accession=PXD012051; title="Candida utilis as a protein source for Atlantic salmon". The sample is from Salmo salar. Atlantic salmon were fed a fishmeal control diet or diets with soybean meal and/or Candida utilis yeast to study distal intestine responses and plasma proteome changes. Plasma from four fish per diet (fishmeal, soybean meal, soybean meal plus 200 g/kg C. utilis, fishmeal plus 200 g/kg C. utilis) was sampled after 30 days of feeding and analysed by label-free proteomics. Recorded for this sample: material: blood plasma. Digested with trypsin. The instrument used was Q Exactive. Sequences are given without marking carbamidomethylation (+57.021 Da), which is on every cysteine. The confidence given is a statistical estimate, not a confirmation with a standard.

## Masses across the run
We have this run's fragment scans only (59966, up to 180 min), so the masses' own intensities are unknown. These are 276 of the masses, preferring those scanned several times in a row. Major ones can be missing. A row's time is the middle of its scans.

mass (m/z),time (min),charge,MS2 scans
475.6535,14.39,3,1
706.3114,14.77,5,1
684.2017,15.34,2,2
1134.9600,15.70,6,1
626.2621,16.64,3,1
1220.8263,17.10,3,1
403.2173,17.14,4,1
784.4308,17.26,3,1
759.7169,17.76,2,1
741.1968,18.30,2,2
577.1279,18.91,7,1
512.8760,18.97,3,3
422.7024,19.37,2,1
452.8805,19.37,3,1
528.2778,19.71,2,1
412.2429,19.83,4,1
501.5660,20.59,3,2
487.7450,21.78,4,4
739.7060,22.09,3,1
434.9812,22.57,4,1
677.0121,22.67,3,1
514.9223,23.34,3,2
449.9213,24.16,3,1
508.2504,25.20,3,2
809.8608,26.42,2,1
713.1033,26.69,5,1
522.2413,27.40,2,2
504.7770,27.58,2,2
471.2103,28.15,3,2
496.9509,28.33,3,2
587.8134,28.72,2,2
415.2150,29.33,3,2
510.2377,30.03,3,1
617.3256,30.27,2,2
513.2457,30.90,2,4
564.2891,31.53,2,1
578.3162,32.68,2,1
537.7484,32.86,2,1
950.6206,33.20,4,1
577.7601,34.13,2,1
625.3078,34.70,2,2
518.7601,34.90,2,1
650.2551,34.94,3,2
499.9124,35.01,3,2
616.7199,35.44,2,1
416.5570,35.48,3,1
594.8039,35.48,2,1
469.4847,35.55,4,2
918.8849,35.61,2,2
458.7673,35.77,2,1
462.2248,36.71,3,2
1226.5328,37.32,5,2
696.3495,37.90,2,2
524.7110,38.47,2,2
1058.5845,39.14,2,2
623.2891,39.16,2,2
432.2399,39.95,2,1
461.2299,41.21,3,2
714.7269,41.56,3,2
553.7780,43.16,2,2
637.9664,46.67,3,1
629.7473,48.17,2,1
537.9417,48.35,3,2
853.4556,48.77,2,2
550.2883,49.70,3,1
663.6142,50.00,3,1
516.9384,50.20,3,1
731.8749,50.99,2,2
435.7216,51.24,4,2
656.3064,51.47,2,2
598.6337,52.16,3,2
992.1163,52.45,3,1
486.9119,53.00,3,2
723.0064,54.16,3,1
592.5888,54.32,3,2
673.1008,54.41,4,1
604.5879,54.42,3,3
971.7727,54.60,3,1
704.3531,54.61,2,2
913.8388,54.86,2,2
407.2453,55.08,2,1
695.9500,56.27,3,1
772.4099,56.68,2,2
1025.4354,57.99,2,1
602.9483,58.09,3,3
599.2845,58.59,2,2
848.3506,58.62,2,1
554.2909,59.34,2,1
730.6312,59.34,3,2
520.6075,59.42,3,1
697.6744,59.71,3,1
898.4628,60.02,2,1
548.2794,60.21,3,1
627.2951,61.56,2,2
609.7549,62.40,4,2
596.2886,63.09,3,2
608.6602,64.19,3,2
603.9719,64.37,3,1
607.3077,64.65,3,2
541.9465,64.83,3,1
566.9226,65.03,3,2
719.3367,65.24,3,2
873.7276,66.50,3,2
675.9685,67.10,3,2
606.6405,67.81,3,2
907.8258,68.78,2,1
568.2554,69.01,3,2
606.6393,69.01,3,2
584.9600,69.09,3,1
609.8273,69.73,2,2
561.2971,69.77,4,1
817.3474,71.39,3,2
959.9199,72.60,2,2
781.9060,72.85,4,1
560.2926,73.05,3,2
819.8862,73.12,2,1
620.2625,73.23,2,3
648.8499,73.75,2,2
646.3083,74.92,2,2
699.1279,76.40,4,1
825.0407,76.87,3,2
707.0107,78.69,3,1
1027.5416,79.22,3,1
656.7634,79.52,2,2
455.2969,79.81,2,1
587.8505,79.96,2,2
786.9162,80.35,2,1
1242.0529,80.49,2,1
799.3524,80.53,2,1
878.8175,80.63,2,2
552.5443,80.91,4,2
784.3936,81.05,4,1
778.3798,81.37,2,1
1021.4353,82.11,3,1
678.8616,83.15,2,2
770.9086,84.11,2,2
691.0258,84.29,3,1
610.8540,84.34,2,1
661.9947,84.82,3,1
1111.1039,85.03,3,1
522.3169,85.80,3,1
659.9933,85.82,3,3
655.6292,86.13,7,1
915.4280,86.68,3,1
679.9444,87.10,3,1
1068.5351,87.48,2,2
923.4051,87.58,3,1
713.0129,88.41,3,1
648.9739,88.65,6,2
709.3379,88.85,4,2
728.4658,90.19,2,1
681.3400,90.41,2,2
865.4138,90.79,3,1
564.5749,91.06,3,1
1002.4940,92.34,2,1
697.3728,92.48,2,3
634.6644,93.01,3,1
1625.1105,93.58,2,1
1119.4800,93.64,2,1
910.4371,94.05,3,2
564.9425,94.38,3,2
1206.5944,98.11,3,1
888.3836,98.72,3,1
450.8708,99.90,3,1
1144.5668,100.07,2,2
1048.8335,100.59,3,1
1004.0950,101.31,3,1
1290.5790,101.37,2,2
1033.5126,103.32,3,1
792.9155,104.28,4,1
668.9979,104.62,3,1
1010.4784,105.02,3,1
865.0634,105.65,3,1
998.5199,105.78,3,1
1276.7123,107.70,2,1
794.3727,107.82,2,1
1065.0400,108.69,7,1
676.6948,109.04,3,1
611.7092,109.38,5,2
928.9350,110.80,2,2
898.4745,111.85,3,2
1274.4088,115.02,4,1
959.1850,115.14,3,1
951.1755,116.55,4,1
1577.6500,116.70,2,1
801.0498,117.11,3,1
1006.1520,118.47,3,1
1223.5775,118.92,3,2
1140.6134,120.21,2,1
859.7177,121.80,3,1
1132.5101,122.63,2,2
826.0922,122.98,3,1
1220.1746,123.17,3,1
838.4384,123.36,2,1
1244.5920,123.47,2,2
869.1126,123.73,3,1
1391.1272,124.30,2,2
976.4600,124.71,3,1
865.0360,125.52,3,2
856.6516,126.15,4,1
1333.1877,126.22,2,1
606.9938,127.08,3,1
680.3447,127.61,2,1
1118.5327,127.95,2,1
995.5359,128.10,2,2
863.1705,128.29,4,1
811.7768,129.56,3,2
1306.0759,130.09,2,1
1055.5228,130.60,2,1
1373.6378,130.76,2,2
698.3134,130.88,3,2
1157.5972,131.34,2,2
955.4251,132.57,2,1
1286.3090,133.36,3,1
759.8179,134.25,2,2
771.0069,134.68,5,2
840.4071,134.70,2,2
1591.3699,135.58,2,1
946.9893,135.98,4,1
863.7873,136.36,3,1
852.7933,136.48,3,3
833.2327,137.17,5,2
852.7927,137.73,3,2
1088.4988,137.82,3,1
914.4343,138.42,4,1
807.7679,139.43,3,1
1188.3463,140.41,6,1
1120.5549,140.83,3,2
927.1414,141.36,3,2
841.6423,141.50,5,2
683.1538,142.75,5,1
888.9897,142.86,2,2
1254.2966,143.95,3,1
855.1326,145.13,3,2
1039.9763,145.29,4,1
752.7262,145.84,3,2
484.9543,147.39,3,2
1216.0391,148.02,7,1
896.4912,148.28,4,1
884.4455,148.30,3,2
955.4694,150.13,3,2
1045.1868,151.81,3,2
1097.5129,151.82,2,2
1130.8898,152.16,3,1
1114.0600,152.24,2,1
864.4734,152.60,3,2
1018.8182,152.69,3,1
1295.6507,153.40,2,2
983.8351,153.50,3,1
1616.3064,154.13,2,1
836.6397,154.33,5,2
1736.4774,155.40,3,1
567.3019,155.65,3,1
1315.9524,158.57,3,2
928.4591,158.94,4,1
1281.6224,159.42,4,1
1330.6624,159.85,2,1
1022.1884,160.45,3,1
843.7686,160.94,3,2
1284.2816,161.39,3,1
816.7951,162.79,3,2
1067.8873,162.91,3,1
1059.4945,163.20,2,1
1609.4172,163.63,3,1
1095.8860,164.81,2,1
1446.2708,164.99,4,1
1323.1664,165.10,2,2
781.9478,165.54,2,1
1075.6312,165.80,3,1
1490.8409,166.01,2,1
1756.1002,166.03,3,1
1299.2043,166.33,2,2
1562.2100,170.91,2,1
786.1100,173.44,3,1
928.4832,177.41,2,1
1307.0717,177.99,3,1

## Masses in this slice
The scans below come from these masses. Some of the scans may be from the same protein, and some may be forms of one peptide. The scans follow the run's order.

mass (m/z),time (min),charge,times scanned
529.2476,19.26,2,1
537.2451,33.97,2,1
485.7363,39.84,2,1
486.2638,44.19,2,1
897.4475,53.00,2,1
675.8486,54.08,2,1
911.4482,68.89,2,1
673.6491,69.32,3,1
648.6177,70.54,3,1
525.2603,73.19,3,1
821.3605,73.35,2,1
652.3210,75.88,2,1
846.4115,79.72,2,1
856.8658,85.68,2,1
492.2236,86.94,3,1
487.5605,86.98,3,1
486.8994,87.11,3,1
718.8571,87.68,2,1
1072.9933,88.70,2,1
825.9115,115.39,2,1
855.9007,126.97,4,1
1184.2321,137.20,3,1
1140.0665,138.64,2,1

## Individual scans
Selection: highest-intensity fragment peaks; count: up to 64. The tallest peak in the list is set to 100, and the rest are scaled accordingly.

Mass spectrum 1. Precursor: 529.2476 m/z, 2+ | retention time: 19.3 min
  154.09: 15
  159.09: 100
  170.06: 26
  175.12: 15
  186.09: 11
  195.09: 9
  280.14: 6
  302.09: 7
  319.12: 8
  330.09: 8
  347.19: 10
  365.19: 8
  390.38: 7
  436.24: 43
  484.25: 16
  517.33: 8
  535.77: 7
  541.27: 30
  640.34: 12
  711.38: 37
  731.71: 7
Ranked matches:
1. WCAVGHAEK [99%]
Protein: Serotransferrin-1 (tf1, P80426) (or a close relative)
Matched peaks:
- imm W, 159.09
- int(GH), 195.09
- a2, 319.12
- y3, 347.19
- int(AVGH), 365.19
- y4, 484.25
- y5, 541.27
- y6, 640.34
- y7, 711.38

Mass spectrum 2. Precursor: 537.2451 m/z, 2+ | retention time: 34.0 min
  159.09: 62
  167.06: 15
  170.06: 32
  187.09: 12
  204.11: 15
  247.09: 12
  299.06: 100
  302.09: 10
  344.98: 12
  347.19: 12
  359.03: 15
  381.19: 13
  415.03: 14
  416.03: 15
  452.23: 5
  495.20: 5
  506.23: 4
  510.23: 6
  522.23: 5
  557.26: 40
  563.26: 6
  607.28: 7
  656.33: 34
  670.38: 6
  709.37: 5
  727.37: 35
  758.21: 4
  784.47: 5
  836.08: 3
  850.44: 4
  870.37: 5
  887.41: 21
Relative to scan 1, the neutral mass is about 15.99 Da heavier. The peaks in common include that scan's y3. Moved by the same mass: scan 1's y5 to 557.26, y6 to 656.33, y7 to 727.37.
Ranked matches:
1. WCAVGH(+15.99)AEK [75%]
Protein: Serotransferrin-1 (tf1, P80426) (or a close relative), if the peptide is right
Matched peaks:
- imm W, 159.09
- y3, 347.19
- int(AVGH(+15.99)), 381.19
- y5, 557.26
- y6, 656.33
- y7-H2O, 709.37
- y7, 727.37
- y8-NH3, 870.37
- y8, 887.41

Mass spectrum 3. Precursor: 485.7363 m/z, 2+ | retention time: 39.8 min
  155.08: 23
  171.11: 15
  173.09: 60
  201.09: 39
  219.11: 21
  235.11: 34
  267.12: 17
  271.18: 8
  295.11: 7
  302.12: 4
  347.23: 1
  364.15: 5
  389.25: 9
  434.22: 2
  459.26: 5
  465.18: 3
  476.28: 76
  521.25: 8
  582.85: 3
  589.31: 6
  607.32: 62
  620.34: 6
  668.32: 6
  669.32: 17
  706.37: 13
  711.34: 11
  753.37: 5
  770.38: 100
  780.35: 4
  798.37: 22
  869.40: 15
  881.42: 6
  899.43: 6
Ranked matches:
1. AEYMSTIR [99%]
Protein: Serotransferrin-1 (tf1, P80426) (or a close relative)
Matched peaks:
- a2, 173.09
- b2, 201.09
- int(YM-CO), 267.12
- y2-NH3, 271.18
- int(YM), 295.11
- b3, 364.15
- y3, 389.25
- y4-NH3, 459.26
- y4, 476.28
- y5-H2O, 589.31
- y5, 607.32
- y6, 770.38
- y7-H2O, 881.42
- y7, 899.43

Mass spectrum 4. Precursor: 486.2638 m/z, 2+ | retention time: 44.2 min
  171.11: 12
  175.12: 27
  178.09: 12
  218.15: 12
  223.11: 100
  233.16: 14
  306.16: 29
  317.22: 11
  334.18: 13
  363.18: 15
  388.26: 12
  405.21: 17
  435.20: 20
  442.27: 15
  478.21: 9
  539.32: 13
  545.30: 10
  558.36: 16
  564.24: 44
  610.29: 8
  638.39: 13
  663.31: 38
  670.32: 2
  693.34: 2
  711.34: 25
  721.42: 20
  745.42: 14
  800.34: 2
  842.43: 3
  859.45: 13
Ranked matches:
1. SYYAVAVAK [99%]
Protein: Serotransferrin-1 (tf1, P80426) (or a close relative)
Matched peaks:
- y2, 218.15
- a2, 223.11
- y3, 317.22
- int(YAV), 334.18
- y4, 388.26
- int(YAVA), 405.21
- y6, 558.36
- y7, 721.42

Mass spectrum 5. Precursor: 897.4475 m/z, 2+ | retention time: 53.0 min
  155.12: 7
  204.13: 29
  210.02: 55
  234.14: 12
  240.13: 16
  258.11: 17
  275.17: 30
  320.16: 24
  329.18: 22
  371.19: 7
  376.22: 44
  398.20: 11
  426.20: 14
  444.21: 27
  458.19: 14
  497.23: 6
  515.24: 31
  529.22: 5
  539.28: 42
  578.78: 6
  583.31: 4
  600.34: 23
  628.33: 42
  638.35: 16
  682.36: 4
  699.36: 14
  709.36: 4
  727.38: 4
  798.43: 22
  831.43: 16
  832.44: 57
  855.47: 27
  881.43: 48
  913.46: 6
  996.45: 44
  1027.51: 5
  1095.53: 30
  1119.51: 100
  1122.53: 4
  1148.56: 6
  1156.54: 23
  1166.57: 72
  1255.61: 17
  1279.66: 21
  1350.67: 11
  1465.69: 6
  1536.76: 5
Ranked matches:
1. KEADAIAVDGGEVYTAGK [99%]
Protein: Serotransferrin-1 (tf1, P80426) (or a close relative)
Matched peaks:
- y2, 204.13
- b2-H2O, 240.13
- int(ADA), 258.11
- y3, 275.17
- b3, 329.18
- int(ADAI), 371.19
- y4, 376.22
- b4-H2O, 426.20
- b4, 444.21
- b5-H2O, 497.23
- b5, 515.24
- y5, 539.28
- b12++, 578.78
- a6, 600.34
- b6, 628.33
- y6, 638.35
- b7, 699.36
- b8, 798.43
- y9, 881.43
- b9, 913.46
- y10, 996.45
- b11, 1027.51
- y11, 1095.53
- y12-H2O, 1148.56
- b12, 1156.54
- y12, 1166.57
- b13, 1255.61
- y13, 1279.66
- y14, 1350.67
- y15, 1465.69
- y16, 1536.76

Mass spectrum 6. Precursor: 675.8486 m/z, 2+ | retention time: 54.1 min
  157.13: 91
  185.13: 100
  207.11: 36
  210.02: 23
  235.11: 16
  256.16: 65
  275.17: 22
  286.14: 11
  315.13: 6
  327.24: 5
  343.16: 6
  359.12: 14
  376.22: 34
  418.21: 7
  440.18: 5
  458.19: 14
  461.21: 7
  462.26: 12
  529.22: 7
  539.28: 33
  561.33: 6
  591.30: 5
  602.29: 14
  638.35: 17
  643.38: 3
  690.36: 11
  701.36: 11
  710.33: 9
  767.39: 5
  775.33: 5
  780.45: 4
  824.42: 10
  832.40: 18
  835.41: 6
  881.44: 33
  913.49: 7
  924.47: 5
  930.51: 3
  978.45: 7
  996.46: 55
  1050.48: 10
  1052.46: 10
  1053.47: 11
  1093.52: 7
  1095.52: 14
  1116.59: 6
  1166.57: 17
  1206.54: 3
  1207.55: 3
Against scan 5, the neutral mass is about 443.20 Da lighter. Shared peaks include scan 5's y3, y4, y5, y6, y9, y10, y11 and y12. Moved by the same mass: scan 5's b6 to 185.13 (b2 here), b7 to 256.16 (b3 here).
Ranked matches:
1. AIAVDGGEVYTAGK [99%]
Protein: Serotransferrin-1 (tf1, P80426) (or a close relative)
Matched peaks:
- a2, 157.13
- b2, 185.13
- b3, 256.16
- y3, 275.17
- int(AVD), 286.14
- int(AVDG), 343.16
- int(DGGE), 359.12
- y4, 376.22
- y5, 539.28
- y6, 638.35
- y7, 767.39
- y8, 824.42
- y9, 881.44
- y10-H2O, 978.45
- y10, 996.46
- y11, 1095.52
- y12, 1166.57

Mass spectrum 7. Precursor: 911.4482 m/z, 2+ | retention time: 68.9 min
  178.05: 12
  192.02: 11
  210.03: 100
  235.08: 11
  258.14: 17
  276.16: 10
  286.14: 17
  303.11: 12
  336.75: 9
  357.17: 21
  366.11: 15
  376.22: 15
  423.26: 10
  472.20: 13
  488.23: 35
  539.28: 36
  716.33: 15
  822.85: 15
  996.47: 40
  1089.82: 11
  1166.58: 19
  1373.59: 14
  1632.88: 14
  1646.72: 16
Ranked matches:
1. K(+27.99)EADAIAVDGGEVYTAGK [30%]
2. (+27.99)-KEADAIAVDGGEVYTAGK [10%]
Protein: Serotransferrin-1 (tf1, P80426) (or a close relative), if the peptide is right
Matched peaks, taking the likeliest candidate:
- a2, 258.14
- b2, 286.14
- b3, 357.17
- y4, 376.22
- b4, 472.20
- y5, 539.28
- y10, 996.47
- y12, 1166.58

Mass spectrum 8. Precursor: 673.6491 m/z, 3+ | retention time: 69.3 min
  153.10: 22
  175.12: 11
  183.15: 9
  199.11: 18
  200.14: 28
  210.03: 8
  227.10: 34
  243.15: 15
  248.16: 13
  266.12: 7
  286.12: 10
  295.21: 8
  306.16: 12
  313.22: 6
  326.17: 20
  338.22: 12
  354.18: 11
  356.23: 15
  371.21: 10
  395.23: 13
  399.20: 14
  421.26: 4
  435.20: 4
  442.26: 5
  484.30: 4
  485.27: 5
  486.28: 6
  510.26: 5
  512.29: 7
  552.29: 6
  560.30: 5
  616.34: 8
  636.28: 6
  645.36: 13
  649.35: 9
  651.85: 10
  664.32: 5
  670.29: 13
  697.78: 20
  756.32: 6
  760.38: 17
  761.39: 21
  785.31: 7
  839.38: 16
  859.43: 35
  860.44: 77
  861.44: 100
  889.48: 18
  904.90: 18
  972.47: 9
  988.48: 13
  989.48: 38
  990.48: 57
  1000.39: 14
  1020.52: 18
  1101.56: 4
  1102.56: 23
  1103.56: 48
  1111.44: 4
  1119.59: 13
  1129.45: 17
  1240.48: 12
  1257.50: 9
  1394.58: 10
Ranked matches:
1. IPMGLIHQETNDCDFTK [99%]
Protein: Serotransferrin-1 (tf1, P80426) (or a close relative)
Matched peaks:
- a2, 183.15
- y2, 248.16
- int(PMG), 286.12
- a4, 371.21
- y3, 395.23
- b4, 399.20
- int(GLIH), 421.26
- a5, 484.30
- y4, 510.26
- b5, 512.29
- int(PMGLIH), 649.35
- y5, 670.29
- y11++, 697.78
- y6, 785.31
- y14++, 839.38
- y15++, 904.90
- y8, 1000.39
- b10-H2O, 1102.56
- b10-NH3, 1103.56
- y9-H2O, 1111.44
- y9, 1129.45
- y10-NH3, 1240.48
- y10, 1257.50
- y11, 1394.58

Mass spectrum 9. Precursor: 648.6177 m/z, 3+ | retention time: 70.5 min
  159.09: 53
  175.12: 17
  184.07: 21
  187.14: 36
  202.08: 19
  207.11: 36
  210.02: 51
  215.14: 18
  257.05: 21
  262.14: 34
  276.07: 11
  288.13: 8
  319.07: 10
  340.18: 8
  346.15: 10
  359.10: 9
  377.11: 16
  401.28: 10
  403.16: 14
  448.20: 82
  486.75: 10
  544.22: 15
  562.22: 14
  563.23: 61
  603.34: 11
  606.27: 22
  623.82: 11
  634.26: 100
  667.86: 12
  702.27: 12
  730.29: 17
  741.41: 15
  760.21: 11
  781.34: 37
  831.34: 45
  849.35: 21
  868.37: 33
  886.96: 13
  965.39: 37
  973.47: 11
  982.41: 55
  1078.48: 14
Ranked matches:
1. GKCDTWTINSFADGES(+27.99)K [90%]
Protein: Serotransferrin-1 (tf1, P80426) (or a close relative)
Matched peaks:
- imm W, 159.09
- int(NS-H2O), 184.07
- int(TI-CO), 187.14
- int(NS), 202.08
- int(TI), 215.14
- y2, 262.14
- int(CD), 276.07
- int(TW), 288.13
- b3, 346.15
- int(CDT-H2O), 359.10
- int(CDT), 377.11
- int(DTW), 403.16
- y4, 448.20
- b5-H2O, 544.22
- b5, 562.22
- y5, 563.23
- y6, 634.26
- b6-H2O, 730.29
- y7, 781.34
- b7-H2O, 831.34
- b7, 849.35
- y8, 868.37
- y9-NH3, 965.39
- y9, 982.41

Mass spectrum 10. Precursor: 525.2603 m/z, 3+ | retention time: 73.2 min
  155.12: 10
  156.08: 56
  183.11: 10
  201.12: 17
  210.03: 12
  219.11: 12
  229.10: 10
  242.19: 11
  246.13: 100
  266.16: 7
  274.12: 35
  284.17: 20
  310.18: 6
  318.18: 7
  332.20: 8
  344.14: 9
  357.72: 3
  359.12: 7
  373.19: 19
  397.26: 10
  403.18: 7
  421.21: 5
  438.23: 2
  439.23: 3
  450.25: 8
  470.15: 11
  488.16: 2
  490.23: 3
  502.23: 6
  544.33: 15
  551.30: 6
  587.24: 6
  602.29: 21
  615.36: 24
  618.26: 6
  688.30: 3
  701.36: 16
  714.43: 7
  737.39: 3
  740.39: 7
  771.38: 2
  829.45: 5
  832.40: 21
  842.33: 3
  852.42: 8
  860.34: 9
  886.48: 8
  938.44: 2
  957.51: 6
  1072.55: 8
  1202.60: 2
Ranked matches:
1. CLVEDAGDVAFIKH [99%]
Protein: Serotransferrin-1 (tf1, P80426) (or a close relative)
Matched peaks:
- y1, 156.08
- int(AF), 219.11
- int(IK), 242.19
- a2, 246.13
- y2-H2O, 266.16
- b2, 274.12
- y2, 284.17
- int(VAF), 318.18
- int(AFI), 332.20
- int(VED), 344.14
- y6++, 357.72
- int(DAGD), 359.12
- b3, 373.19
- y3, 397.26
- b4, 502.23
- y4, 544.33
- y5, 615.36
- b6, 688.30
- y6, 714.43
- y7, 829.45
- b8-H2O, 842.33
- b8, 860.34
- y8, 886.48
- y9, 957.51
- y10, 1072.55

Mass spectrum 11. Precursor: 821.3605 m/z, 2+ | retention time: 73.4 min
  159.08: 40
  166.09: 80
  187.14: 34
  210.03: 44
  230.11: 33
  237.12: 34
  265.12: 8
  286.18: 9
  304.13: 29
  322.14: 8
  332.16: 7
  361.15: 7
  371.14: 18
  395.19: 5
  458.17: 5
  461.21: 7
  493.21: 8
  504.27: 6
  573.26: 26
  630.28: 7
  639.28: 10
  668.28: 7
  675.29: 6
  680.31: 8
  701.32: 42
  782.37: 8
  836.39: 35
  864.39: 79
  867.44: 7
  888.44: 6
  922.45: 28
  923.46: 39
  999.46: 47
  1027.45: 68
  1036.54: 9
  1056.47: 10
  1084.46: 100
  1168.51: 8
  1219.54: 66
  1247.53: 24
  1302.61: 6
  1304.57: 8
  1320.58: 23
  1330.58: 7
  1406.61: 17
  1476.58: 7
Ranked matches:
1. ARSEEQYYGYTGAF [99%]
Protein: Serotransferrin-1 (tf1, P80426) (or a close relative)
Matched peaks:
- int(TG), 159.08
- y1, 166.09
- int(TGA), 230.11
- y2, 237.12
- int(YT), 265.12
- int(GYT-H2O), 304.13
- int(GYT), 322.14
- y4, 395.19
- b5, 573.26
- b6, 701.32
- a7, 836.39
- b7, 864.39
- a8, 999.46
- b8, 1027.45
- a9, 1056.47
- b9, 1084.46
- a10, 1219.54
- b10, 1247.53
- b11-H2O, 1330.58

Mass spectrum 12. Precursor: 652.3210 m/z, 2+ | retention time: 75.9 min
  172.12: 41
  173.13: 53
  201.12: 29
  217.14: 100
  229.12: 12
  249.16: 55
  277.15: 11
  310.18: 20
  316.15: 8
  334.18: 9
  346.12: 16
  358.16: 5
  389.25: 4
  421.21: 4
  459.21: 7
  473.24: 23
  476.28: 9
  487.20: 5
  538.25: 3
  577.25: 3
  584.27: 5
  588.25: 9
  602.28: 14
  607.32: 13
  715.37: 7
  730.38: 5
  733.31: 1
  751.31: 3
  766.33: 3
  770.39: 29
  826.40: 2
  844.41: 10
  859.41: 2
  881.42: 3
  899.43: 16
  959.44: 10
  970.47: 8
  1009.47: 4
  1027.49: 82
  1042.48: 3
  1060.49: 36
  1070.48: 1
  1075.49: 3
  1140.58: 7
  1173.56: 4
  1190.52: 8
Against scan 3, the neutral mass is about 333.17 Da heavier. Recurring here: scan 3's y3, y4, y5, y6 and y7.
Ranked matches:
1. YLGAEYMSTIR [99%]
Protein: Serotransferrin-1 (tf1, P80426) (or a close relative)
Matched peaks:
- a2, 249.16
- b2, 277.15
- b3, 334.18
- y3, 389.25
- y4, 476.28
- y5, 607.32
- y6, 770.39
- y7-H2O, 881.42
- y7, 899.43
- y8, 970.47
- y9-H2O, 1009.47
- y9, 1027.49
- y10, 1140.58

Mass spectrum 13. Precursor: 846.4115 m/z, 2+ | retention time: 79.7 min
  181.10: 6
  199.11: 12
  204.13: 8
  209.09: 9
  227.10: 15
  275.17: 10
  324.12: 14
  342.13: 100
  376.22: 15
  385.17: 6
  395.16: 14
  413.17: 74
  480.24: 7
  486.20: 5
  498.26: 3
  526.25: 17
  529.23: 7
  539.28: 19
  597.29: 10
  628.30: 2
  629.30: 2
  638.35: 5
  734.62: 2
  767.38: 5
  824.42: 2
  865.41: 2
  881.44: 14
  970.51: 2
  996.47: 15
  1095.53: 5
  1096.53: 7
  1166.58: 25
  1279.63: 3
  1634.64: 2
Compared with scan 5, this peptide measures about 102.07 Da lighter. Recurring here: scan 5's y3, y4, y5, y6, y9, y10, y11 and y12. Shifted by that mass: scan 5's b3 to 227.10 (b2 here), b4 to 342.13 (b3 here), b5 to 413.17 (b4 here), b6 to 526.25 (b5 here), b7 to 597.29 (b6 here).
Ranked matches:
1. (+26.02)-EADAIAVDGGEVYTAGK [90%]
Protein: Serotransferrin-1 (tf1, P80426) (or a close relative)
Matched peaks:
- a2, 199.11
- y2, 204.13
- b2-H2O, 209.09
- b2, 227.10
- y3, 275.17
- b3-H2O, 324.12
- b3, 342.13
- y4, 376.22
- a4, 385.17
- b4-H2O, 395.16
- b4, 413.17
- a5, 498.26
- b5, 526.25
- y5, 539.28
- b6, 597.29
- y6, 638.35
- y7, 767.38
- y8, 824.42
- y9, 881.44
- y10, 996.47
- y11, 1095.53
- y11 isotope, 1096.53
- y12, 1166.58
- y13, 1279.63

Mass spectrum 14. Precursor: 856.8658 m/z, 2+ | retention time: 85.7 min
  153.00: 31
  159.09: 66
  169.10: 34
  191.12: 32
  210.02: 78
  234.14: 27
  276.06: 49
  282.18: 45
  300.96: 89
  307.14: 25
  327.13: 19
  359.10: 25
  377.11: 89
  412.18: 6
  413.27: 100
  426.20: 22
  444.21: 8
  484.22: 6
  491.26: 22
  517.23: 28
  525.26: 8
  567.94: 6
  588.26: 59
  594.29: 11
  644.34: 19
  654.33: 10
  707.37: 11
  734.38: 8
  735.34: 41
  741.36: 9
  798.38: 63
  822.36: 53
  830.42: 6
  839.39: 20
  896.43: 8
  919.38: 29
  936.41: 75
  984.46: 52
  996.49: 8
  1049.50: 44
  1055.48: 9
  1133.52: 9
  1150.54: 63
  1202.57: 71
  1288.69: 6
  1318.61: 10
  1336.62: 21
Ranked matches:
1. CDTWTINSFAD(-18.01)GESK [70%]
2. CDTWTINSFADGE(-18.01)SK [15%]
Protein: Serotransferrin-1 (tf1, P80426) (or a close relative)
Matched peaks, taking the likeliest candidate:
- imm W, 159.09
- y2, 234.14
- b2, 276.06
- b3-H2O, 359.10
- b3, 377.11
- y5, 517.23
- y6, 588.26
- y7, 735.34
- y8, 822.36
- y9-NH3, 919.38
- y9, 936.41
- y10, 1049.50
- y11-NH3, 1133.52
- y11, 1150.54
- y12-H2O, 1318.61
- y12, 1336.62

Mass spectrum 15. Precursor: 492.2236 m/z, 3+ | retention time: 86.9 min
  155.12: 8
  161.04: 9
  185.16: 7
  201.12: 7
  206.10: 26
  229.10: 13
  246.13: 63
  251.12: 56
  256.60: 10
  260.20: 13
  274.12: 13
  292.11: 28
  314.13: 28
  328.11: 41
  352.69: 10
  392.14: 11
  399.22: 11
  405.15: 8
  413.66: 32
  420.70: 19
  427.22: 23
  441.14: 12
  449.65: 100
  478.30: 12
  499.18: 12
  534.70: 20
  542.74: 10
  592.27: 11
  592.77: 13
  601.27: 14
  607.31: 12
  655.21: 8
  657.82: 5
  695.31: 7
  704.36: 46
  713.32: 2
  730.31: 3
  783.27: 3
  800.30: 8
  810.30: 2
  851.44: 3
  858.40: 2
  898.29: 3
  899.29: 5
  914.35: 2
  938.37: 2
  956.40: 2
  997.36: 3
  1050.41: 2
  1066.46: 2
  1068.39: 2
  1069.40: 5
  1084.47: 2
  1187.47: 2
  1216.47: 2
Ranked matches:
1. CLVEDAGDVAFIK with a calcium ion in place of two protons (+37.947 Da); the site is not settled [90%]
Protein: Serotransferrin-1 (tf1, P80426) (or a close relative)
Matched peaks:
- a2, 246.13
- y2, 260.20
- b2, 274.12
- y4, 478.30
- y10-H2O++, 542.74
- y11-H2O++, 592.27
- y11-NH3++, 592.77
- y11++, 601.27
- b5, 655.21
- y12++, 657.82
- b7, 783.27
- b8, 898.29
- b9, 997.36
- b10, 1068.39
- y10-H2O, 1084.47

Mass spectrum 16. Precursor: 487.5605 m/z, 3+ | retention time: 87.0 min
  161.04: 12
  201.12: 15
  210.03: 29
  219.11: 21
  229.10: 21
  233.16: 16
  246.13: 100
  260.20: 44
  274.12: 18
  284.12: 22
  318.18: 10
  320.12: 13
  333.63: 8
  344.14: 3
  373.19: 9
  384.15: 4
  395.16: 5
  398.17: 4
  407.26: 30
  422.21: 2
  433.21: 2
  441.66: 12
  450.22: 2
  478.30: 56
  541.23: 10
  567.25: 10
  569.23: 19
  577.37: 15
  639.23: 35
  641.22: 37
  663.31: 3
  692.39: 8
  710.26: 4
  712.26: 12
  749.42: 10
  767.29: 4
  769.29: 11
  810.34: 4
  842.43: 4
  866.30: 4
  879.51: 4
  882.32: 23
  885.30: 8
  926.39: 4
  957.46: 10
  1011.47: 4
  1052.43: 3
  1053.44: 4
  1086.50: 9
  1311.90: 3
Against scan 15, this peptide measures about 13.99 Da lighter. Recurring here: that scan's b2, y2 and y4. Moved by the same mass: scan 15's b5 to 641.22.
Ranked matches:
1. CLVEDAGDVAFIK plus an aluminium ion in place of three protons (+23.958 Da), site not determined [90%]
Protein: Serotransferrin-1 (tf1, P80426) (or a close relative)
Matched peaks:
- int(AF), 219.11
- a2, 246.13
- y2, 260.20
- b2, 274.12
- int(VAF), 318.18
- b3, 373.19
- y3, 407.26
- int(DVAF), 433.21
- y4, 478.30
- y5, 577.37
- b5, 641.22
- y6, 692.39
- b6, 712.26
- y7, 749.42
- b8-H2O, 866.30

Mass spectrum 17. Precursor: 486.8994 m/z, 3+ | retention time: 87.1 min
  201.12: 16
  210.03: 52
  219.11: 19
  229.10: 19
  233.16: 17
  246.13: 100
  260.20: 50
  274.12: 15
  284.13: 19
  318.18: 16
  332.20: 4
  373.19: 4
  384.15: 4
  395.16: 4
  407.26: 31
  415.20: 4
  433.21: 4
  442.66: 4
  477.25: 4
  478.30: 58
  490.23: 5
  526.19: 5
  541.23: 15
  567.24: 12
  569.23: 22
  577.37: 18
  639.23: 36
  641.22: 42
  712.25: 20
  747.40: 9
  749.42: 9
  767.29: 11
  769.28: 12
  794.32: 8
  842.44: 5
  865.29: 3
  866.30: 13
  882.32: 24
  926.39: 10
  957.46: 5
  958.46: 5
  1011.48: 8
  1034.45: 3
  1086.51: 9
Compared with scan 16, this peptide measures about 1.98 Da lighter. The peaks in common include scan 16's b2, b3, y2, y3, y4, y5 and y7.
Ranked matches:
1. CLVEDAGDVAFIK + a sodium ion in place of a proton (+21.982 Da) (site open) [90%]
Protein: Serotransferrin-1 (tf1, P80426) (or a close relative)
Matched peaks:
- int(AF), 219.11
- a2, 246.13
- y2, 260.20
- b2, 274.12
- int(VAF), 318.18
- int(AFI), 332.20
- b3, 373.19
- y3, 407.26
- int(DVAF), 433.21
- y4, 478.30
- y5, 577.37
- y7, 749.42
- y9, 957.46
- y10, 1086.51

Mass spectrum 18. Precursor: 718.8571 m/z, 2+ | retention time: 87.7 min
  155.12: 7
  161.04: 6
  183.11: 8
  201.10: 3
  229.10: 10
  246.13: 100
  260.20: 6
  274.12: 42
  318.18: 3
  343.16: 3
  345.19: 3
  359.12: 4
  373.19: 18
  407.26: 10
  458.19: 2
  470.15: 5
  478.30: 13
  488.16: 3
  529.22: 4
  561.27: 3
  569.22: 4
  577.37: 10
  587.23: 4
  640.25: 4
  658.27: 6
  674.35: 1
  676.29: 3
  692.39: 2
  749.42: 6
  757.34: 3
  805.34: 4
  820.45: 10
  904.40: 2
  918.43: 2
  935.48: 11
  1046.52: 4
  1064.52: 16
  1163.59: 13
Compared with scan 17, the neutral mass is about 21.98 Da lighter. Recurring here: scan 17's b2, b3, y2, y3, y4, y5 and y7. Moved by the same mass: scan 17's y9 to 935.48, y10 to 1064.52.
Ranked matches:
1. CLVEDAGDVAFIK [99%]
Protein: Serotransferrin-1 (tf1, P80426) (or a close relative)
Matched peaks:
- a2, 246.13
- y2, 260.20
- b2, 274.12
- int(VAF), 318.18
- int(AGDV), 343.16
- a3, 345.19
- int(DAGD), 359.12
- b3, 373.19
- y3, 407.26
- y4, 478.30
- y5, 577.37
- y6, 692.39
- y7, 749.42
- y8, 820.45
- y9, 935.48
- y10-H2O, 1046.52
- y10, 1064.52
- y11, 1163.59

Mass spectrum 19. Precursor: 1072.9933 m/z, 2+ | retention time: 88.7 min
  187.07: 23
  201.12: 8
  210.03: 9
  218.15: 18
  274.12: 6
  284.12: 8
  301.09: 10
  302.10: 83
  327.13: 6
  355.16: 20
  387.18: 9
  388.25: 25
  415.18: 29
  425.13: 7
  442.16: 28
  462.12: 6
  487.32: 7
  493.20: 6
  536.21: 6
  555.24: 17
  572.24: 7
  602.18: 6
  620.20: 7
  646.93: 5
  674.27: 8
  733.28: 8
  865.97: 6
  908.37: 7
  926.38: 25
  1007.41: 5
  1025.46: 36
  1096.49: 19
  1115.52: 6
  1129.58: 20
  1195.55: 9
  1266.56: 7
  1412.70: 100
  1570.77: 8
Ranked matches:
1. DADLCSAPGEASSYYAVAVAK [90%]
Protein: Serotransferrin-1 (tf1, P80426) (or a close relative)
Matched peaks:
- b2, 187.07
- y2-NH3, 201.12
- y2, 218.15
- int(LC), 274.12
- int(PGE), 284.12
- b3, 302.10
- int(YY), 327.13
- int(APGE), 355.16
- a4, 387.18
- y4, 388.25
- b4, 415.18
- y5, 487.32
- b7, 733.28
- y11, 1129.58
- y14, 1412.70
- y16, 1570.77

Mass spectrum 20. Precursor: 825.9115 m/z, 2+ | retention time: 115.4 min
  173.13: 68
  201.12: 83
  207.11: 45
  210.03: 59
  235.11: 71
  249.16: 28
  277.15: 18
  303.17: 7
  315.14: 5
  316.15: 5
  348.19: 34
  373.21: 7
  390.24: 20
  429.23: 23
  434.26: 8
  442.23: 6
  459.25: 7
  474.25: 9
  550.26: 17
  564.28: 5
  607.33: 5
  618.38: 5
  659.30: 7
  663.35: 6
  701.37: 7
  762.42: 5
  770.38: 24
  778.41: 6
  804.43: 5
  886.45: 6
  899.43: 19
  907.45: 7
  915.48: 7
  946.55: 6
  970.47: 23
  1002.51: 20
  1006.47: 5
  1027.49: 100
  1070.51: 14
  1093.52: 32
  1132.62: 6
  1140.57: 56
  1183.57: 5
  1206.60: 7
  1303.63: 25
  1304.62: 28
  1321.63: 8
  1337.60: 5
Compared with scan 12, the neutral mass is about 347.18 Da heavier. Shared peaks include that scan's y5, y6, y7, y8, y9 and y10.
Ranked matches:
1. SFLYLGAEYMSTIR [99%]
Protein: Serotransferrin-1 (tf1, P80426) (or a close relative)
Matched peaks:
- a2, 207.11
- b2, 235.11
- int(LY-CO), 249.16
- int(LY), 277.15
- b3, 348.19
- int(LYL), 390.24
- y4-NH3, 459.25
- y5, 607.33
- b6-H2O, 663.35
- y6, 770.38
- y7, 899.43
- y8, 970.47
- y9, 1027.49
- y10, 1140.57
- y11, 1303.63

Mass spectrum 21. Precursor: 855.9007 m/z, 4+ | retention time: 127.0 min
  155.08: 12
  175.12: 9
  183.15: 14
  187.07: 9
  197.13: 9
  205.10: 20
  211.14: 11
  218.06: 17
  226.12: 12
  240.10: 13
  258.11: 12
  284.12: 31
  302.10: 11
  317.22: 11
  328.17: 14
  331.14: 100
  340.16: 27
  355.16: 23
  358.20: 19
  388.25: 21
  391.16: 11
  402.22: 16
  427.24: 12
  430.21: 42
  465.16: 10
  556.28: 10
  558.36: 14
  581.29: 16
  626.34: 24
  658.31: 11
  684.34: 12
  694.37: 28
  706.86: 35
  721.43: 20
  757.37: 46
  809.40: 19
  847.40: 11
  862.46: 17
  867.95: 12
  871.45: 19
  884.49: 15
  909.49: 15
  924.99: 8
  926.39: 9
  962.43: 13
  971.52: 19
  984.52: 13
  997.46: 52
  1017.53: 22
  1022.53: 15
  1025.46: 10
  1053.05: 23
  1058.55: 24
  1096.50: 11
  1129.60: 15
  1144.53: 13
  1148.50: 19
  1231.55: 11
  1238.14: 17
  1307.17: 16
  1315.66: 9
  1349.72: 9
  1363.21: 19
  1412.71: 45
Compared with scan 19, this peptide measures about 1275.60 Da heavier. Shared peaks include scan 19's y4, y11 and y14.
Ranked matches:
1. CGLVPVMVEQYDADLCSAPGEASSYYAVAVAK [90%]
Protein: Serotransferrin-1 (tf1, P80426) (or a close relative)
Matched peaks:
- b2, 218.06
- int(APG), 226.12
- int(GEA-H2O), 240.10
- int(GEA), 258.11
- int(PGE), 284.12
- int(DAD), 302.10
- y3, 317.22
- int(PVM), 328.17
- b3, 331.14
- int(APGE), 355.16
- y4, 388.25
- a4, 402.22
- int(VPVM), 427.24
- b4, 430.21
- int(YDAD), 465.16
- int(PVMVE), 556.28
- y6, 558.36
- b6, 626.34
- int(PVMVEQ), 684.34
- y14++, 706.86
- y7, 721.43
- b7, 757.37
- y8, 884.49
- y9, 971.52
- y10, 1058.55
- y11, 1129.60
- y13, 1315.66
- y14, 1412.71

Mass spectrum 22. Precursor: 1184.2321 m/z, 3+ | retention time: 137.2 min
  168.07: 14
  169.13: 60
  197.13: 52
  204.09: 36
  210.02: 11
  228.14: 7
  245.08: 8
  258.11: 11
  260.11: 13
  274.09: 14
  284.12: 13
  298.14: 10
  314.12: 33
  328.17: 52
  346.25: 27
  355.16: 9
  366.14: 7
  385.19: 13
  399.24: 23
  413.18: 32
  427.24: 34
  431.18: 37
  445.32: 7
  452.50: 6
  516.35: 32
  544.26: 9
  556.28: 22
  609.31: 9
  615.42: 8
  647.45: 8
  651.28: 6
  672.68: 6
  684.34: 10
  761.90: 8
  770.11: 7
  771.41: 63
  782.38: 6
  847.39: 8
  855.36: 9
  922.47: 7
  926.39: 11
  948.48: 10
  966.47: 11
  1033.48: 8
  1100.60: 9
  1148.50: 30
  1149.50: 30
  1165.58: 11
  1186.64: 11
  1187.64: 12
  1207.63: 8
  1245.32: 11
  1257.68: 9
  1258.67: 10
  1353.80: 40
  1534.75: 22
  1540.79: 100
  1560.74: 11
Ranked matches:
1. CGLVPVMVEQYDADLCSAPGEASSYYAVAVAKK at M+2 [60%]
Protein: Serotransferrin-1 (tf1, P80426) (or a close relative), if the peptide is right
Matched peaks:
- y3, 346.25
- y4, 445.32
- y5, 516.35
- y6, 615.42
- y15-H2O++, 761.90
- y11, 1186.64
- y11 isotope, 1187.64
- y12, 1257.68
- y12 isotope, 1258.67
- y15, 1540.79

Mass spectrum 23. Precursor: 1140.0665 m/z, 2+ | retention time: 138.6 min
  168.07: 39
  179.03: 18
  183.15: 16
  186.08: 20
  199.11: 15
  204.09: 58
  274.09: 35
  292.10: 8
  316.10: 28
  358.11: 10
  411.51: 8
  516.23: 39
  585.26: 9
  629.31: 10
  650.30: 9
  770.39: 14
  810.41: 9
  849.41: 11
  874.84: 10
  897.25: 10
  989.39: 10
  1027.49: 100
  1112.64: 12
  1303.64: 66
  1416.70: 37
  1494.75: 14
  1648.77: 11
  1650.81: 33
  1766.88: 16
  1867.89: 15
Relative to scan 20, this peptide measures about 628.31 Da heavier. Recurring here: scan 20's y6, y9 and y11.
Ranked matches:
1. LPTTTDSFLYLGAEYMSTIR [90%]
Protein: Serotransferrin-1 (tf1, P80426) (or a close relative)
Matched peaks:
- a2, 183.15
- int(PTTTD), 516.23
- b6, 629.31
- y6, 770.39
- y9, 1027.49
- y11, 1303.64
- y14, 1650.81

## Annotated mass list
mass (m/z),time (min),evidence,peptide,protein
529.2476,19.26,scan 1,WCAVGHAEK,tf1 (or a close relative)
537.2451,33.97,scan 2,WCAVGH(+15.99)AEK (uncertain),"tf1 (or a close relative), if the peptide is right"
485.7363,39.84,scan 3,AEYMSTIR,tf1 (or a close relative)
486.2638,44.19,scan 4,SYYAVAVAK,tf1 (or a close relative)
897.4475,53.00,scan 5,KEADAIAVDGGEVYTAGK,tf1 (or a close relative)
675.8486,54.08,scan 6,AIAVDGGEVYTAGK,tf1 (or a close relative)
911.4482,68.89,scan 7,K(+27.99)EADAIAVDGGEVYTAGK (only a guess),"tf1 (or a close relative), if the peptide is right"
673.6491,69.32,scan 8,IPMGLIHQETNDCDFTK,tf1 (or a close relative)
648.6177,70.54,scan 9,GKCDTWTINSFADGES(+27.99)K,tf1 (or a close relative)
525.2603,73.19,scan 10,CLVEDAGDVAFIKH,tf1 (or a close relative)
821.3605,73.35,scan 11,ARSEEQYYGYTGAF,tf1 (or a close relative)
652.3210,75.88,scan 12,YLGAEYMSTIR,tf1 (or a close relative)
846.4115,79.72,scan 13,(+26.02)-EADAIAVDGGEVYTAGK,tf1 (or a close relative)
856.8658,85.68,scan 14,CDTWTINSFAD(-18.01)GESK (site uncertain),tf1 (or a close relative)
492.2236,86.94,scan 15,CLVEDAGDVAFIK with a calcium ion in place of two protons (+37.947 Da) (unlocalised),tf1 (or a close relative)
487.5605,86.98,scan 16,"CLVEDAGDVAFIK, carrying an aluminium ion in place of three protons (+23.958 Da) at an undetermined site",tf1 (or a close relative)
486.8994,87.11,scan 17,"CLVEDAGDVAFIK and a sodium ion in place of a proton (+21.982 Da), position not fixed by the fragments",tf1 (or a close relative)
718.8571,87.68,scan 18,CLVEDAGDVAFIK,tf1 (or a close relative)
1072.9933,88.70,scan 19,DADLCSAPGEASSYYAVAVAK,tf1 (or a close relative)
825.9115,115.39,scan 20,SFLYLGAEYMSTIR,tf1 (or a close relative)
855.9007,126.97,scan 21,CGLVPVMVEQYDADLCSAPGEASSYYAVAVAK,tf1 (or a close relative)
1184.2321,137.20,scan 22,CGLVPVMVEQYDADLCSAPGEASSYYAVAVAKK at M+2 (uncertain),"tf1 (or a close relative), if the peptide is right"
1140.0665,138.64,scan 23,LPTTTDSFLYLGAEYMSTIR,tf1 (or a close relative)

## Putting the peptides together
- Scans 1, 3, 4, 5, 6, 8, 9, 10, 11, 12, 13, 14, 15, 16, 17, 18, 19, 20, 21 and 23: 17 peptides of Serotransferrin-1 (tf1, P80426). These scans cover residues 306-325, 342-367, 386-435, 463-479, 514-527 and 529-542 of its 690 residues. Each could also come from a close relative. Scans 2, 7 and 22 may belong here too.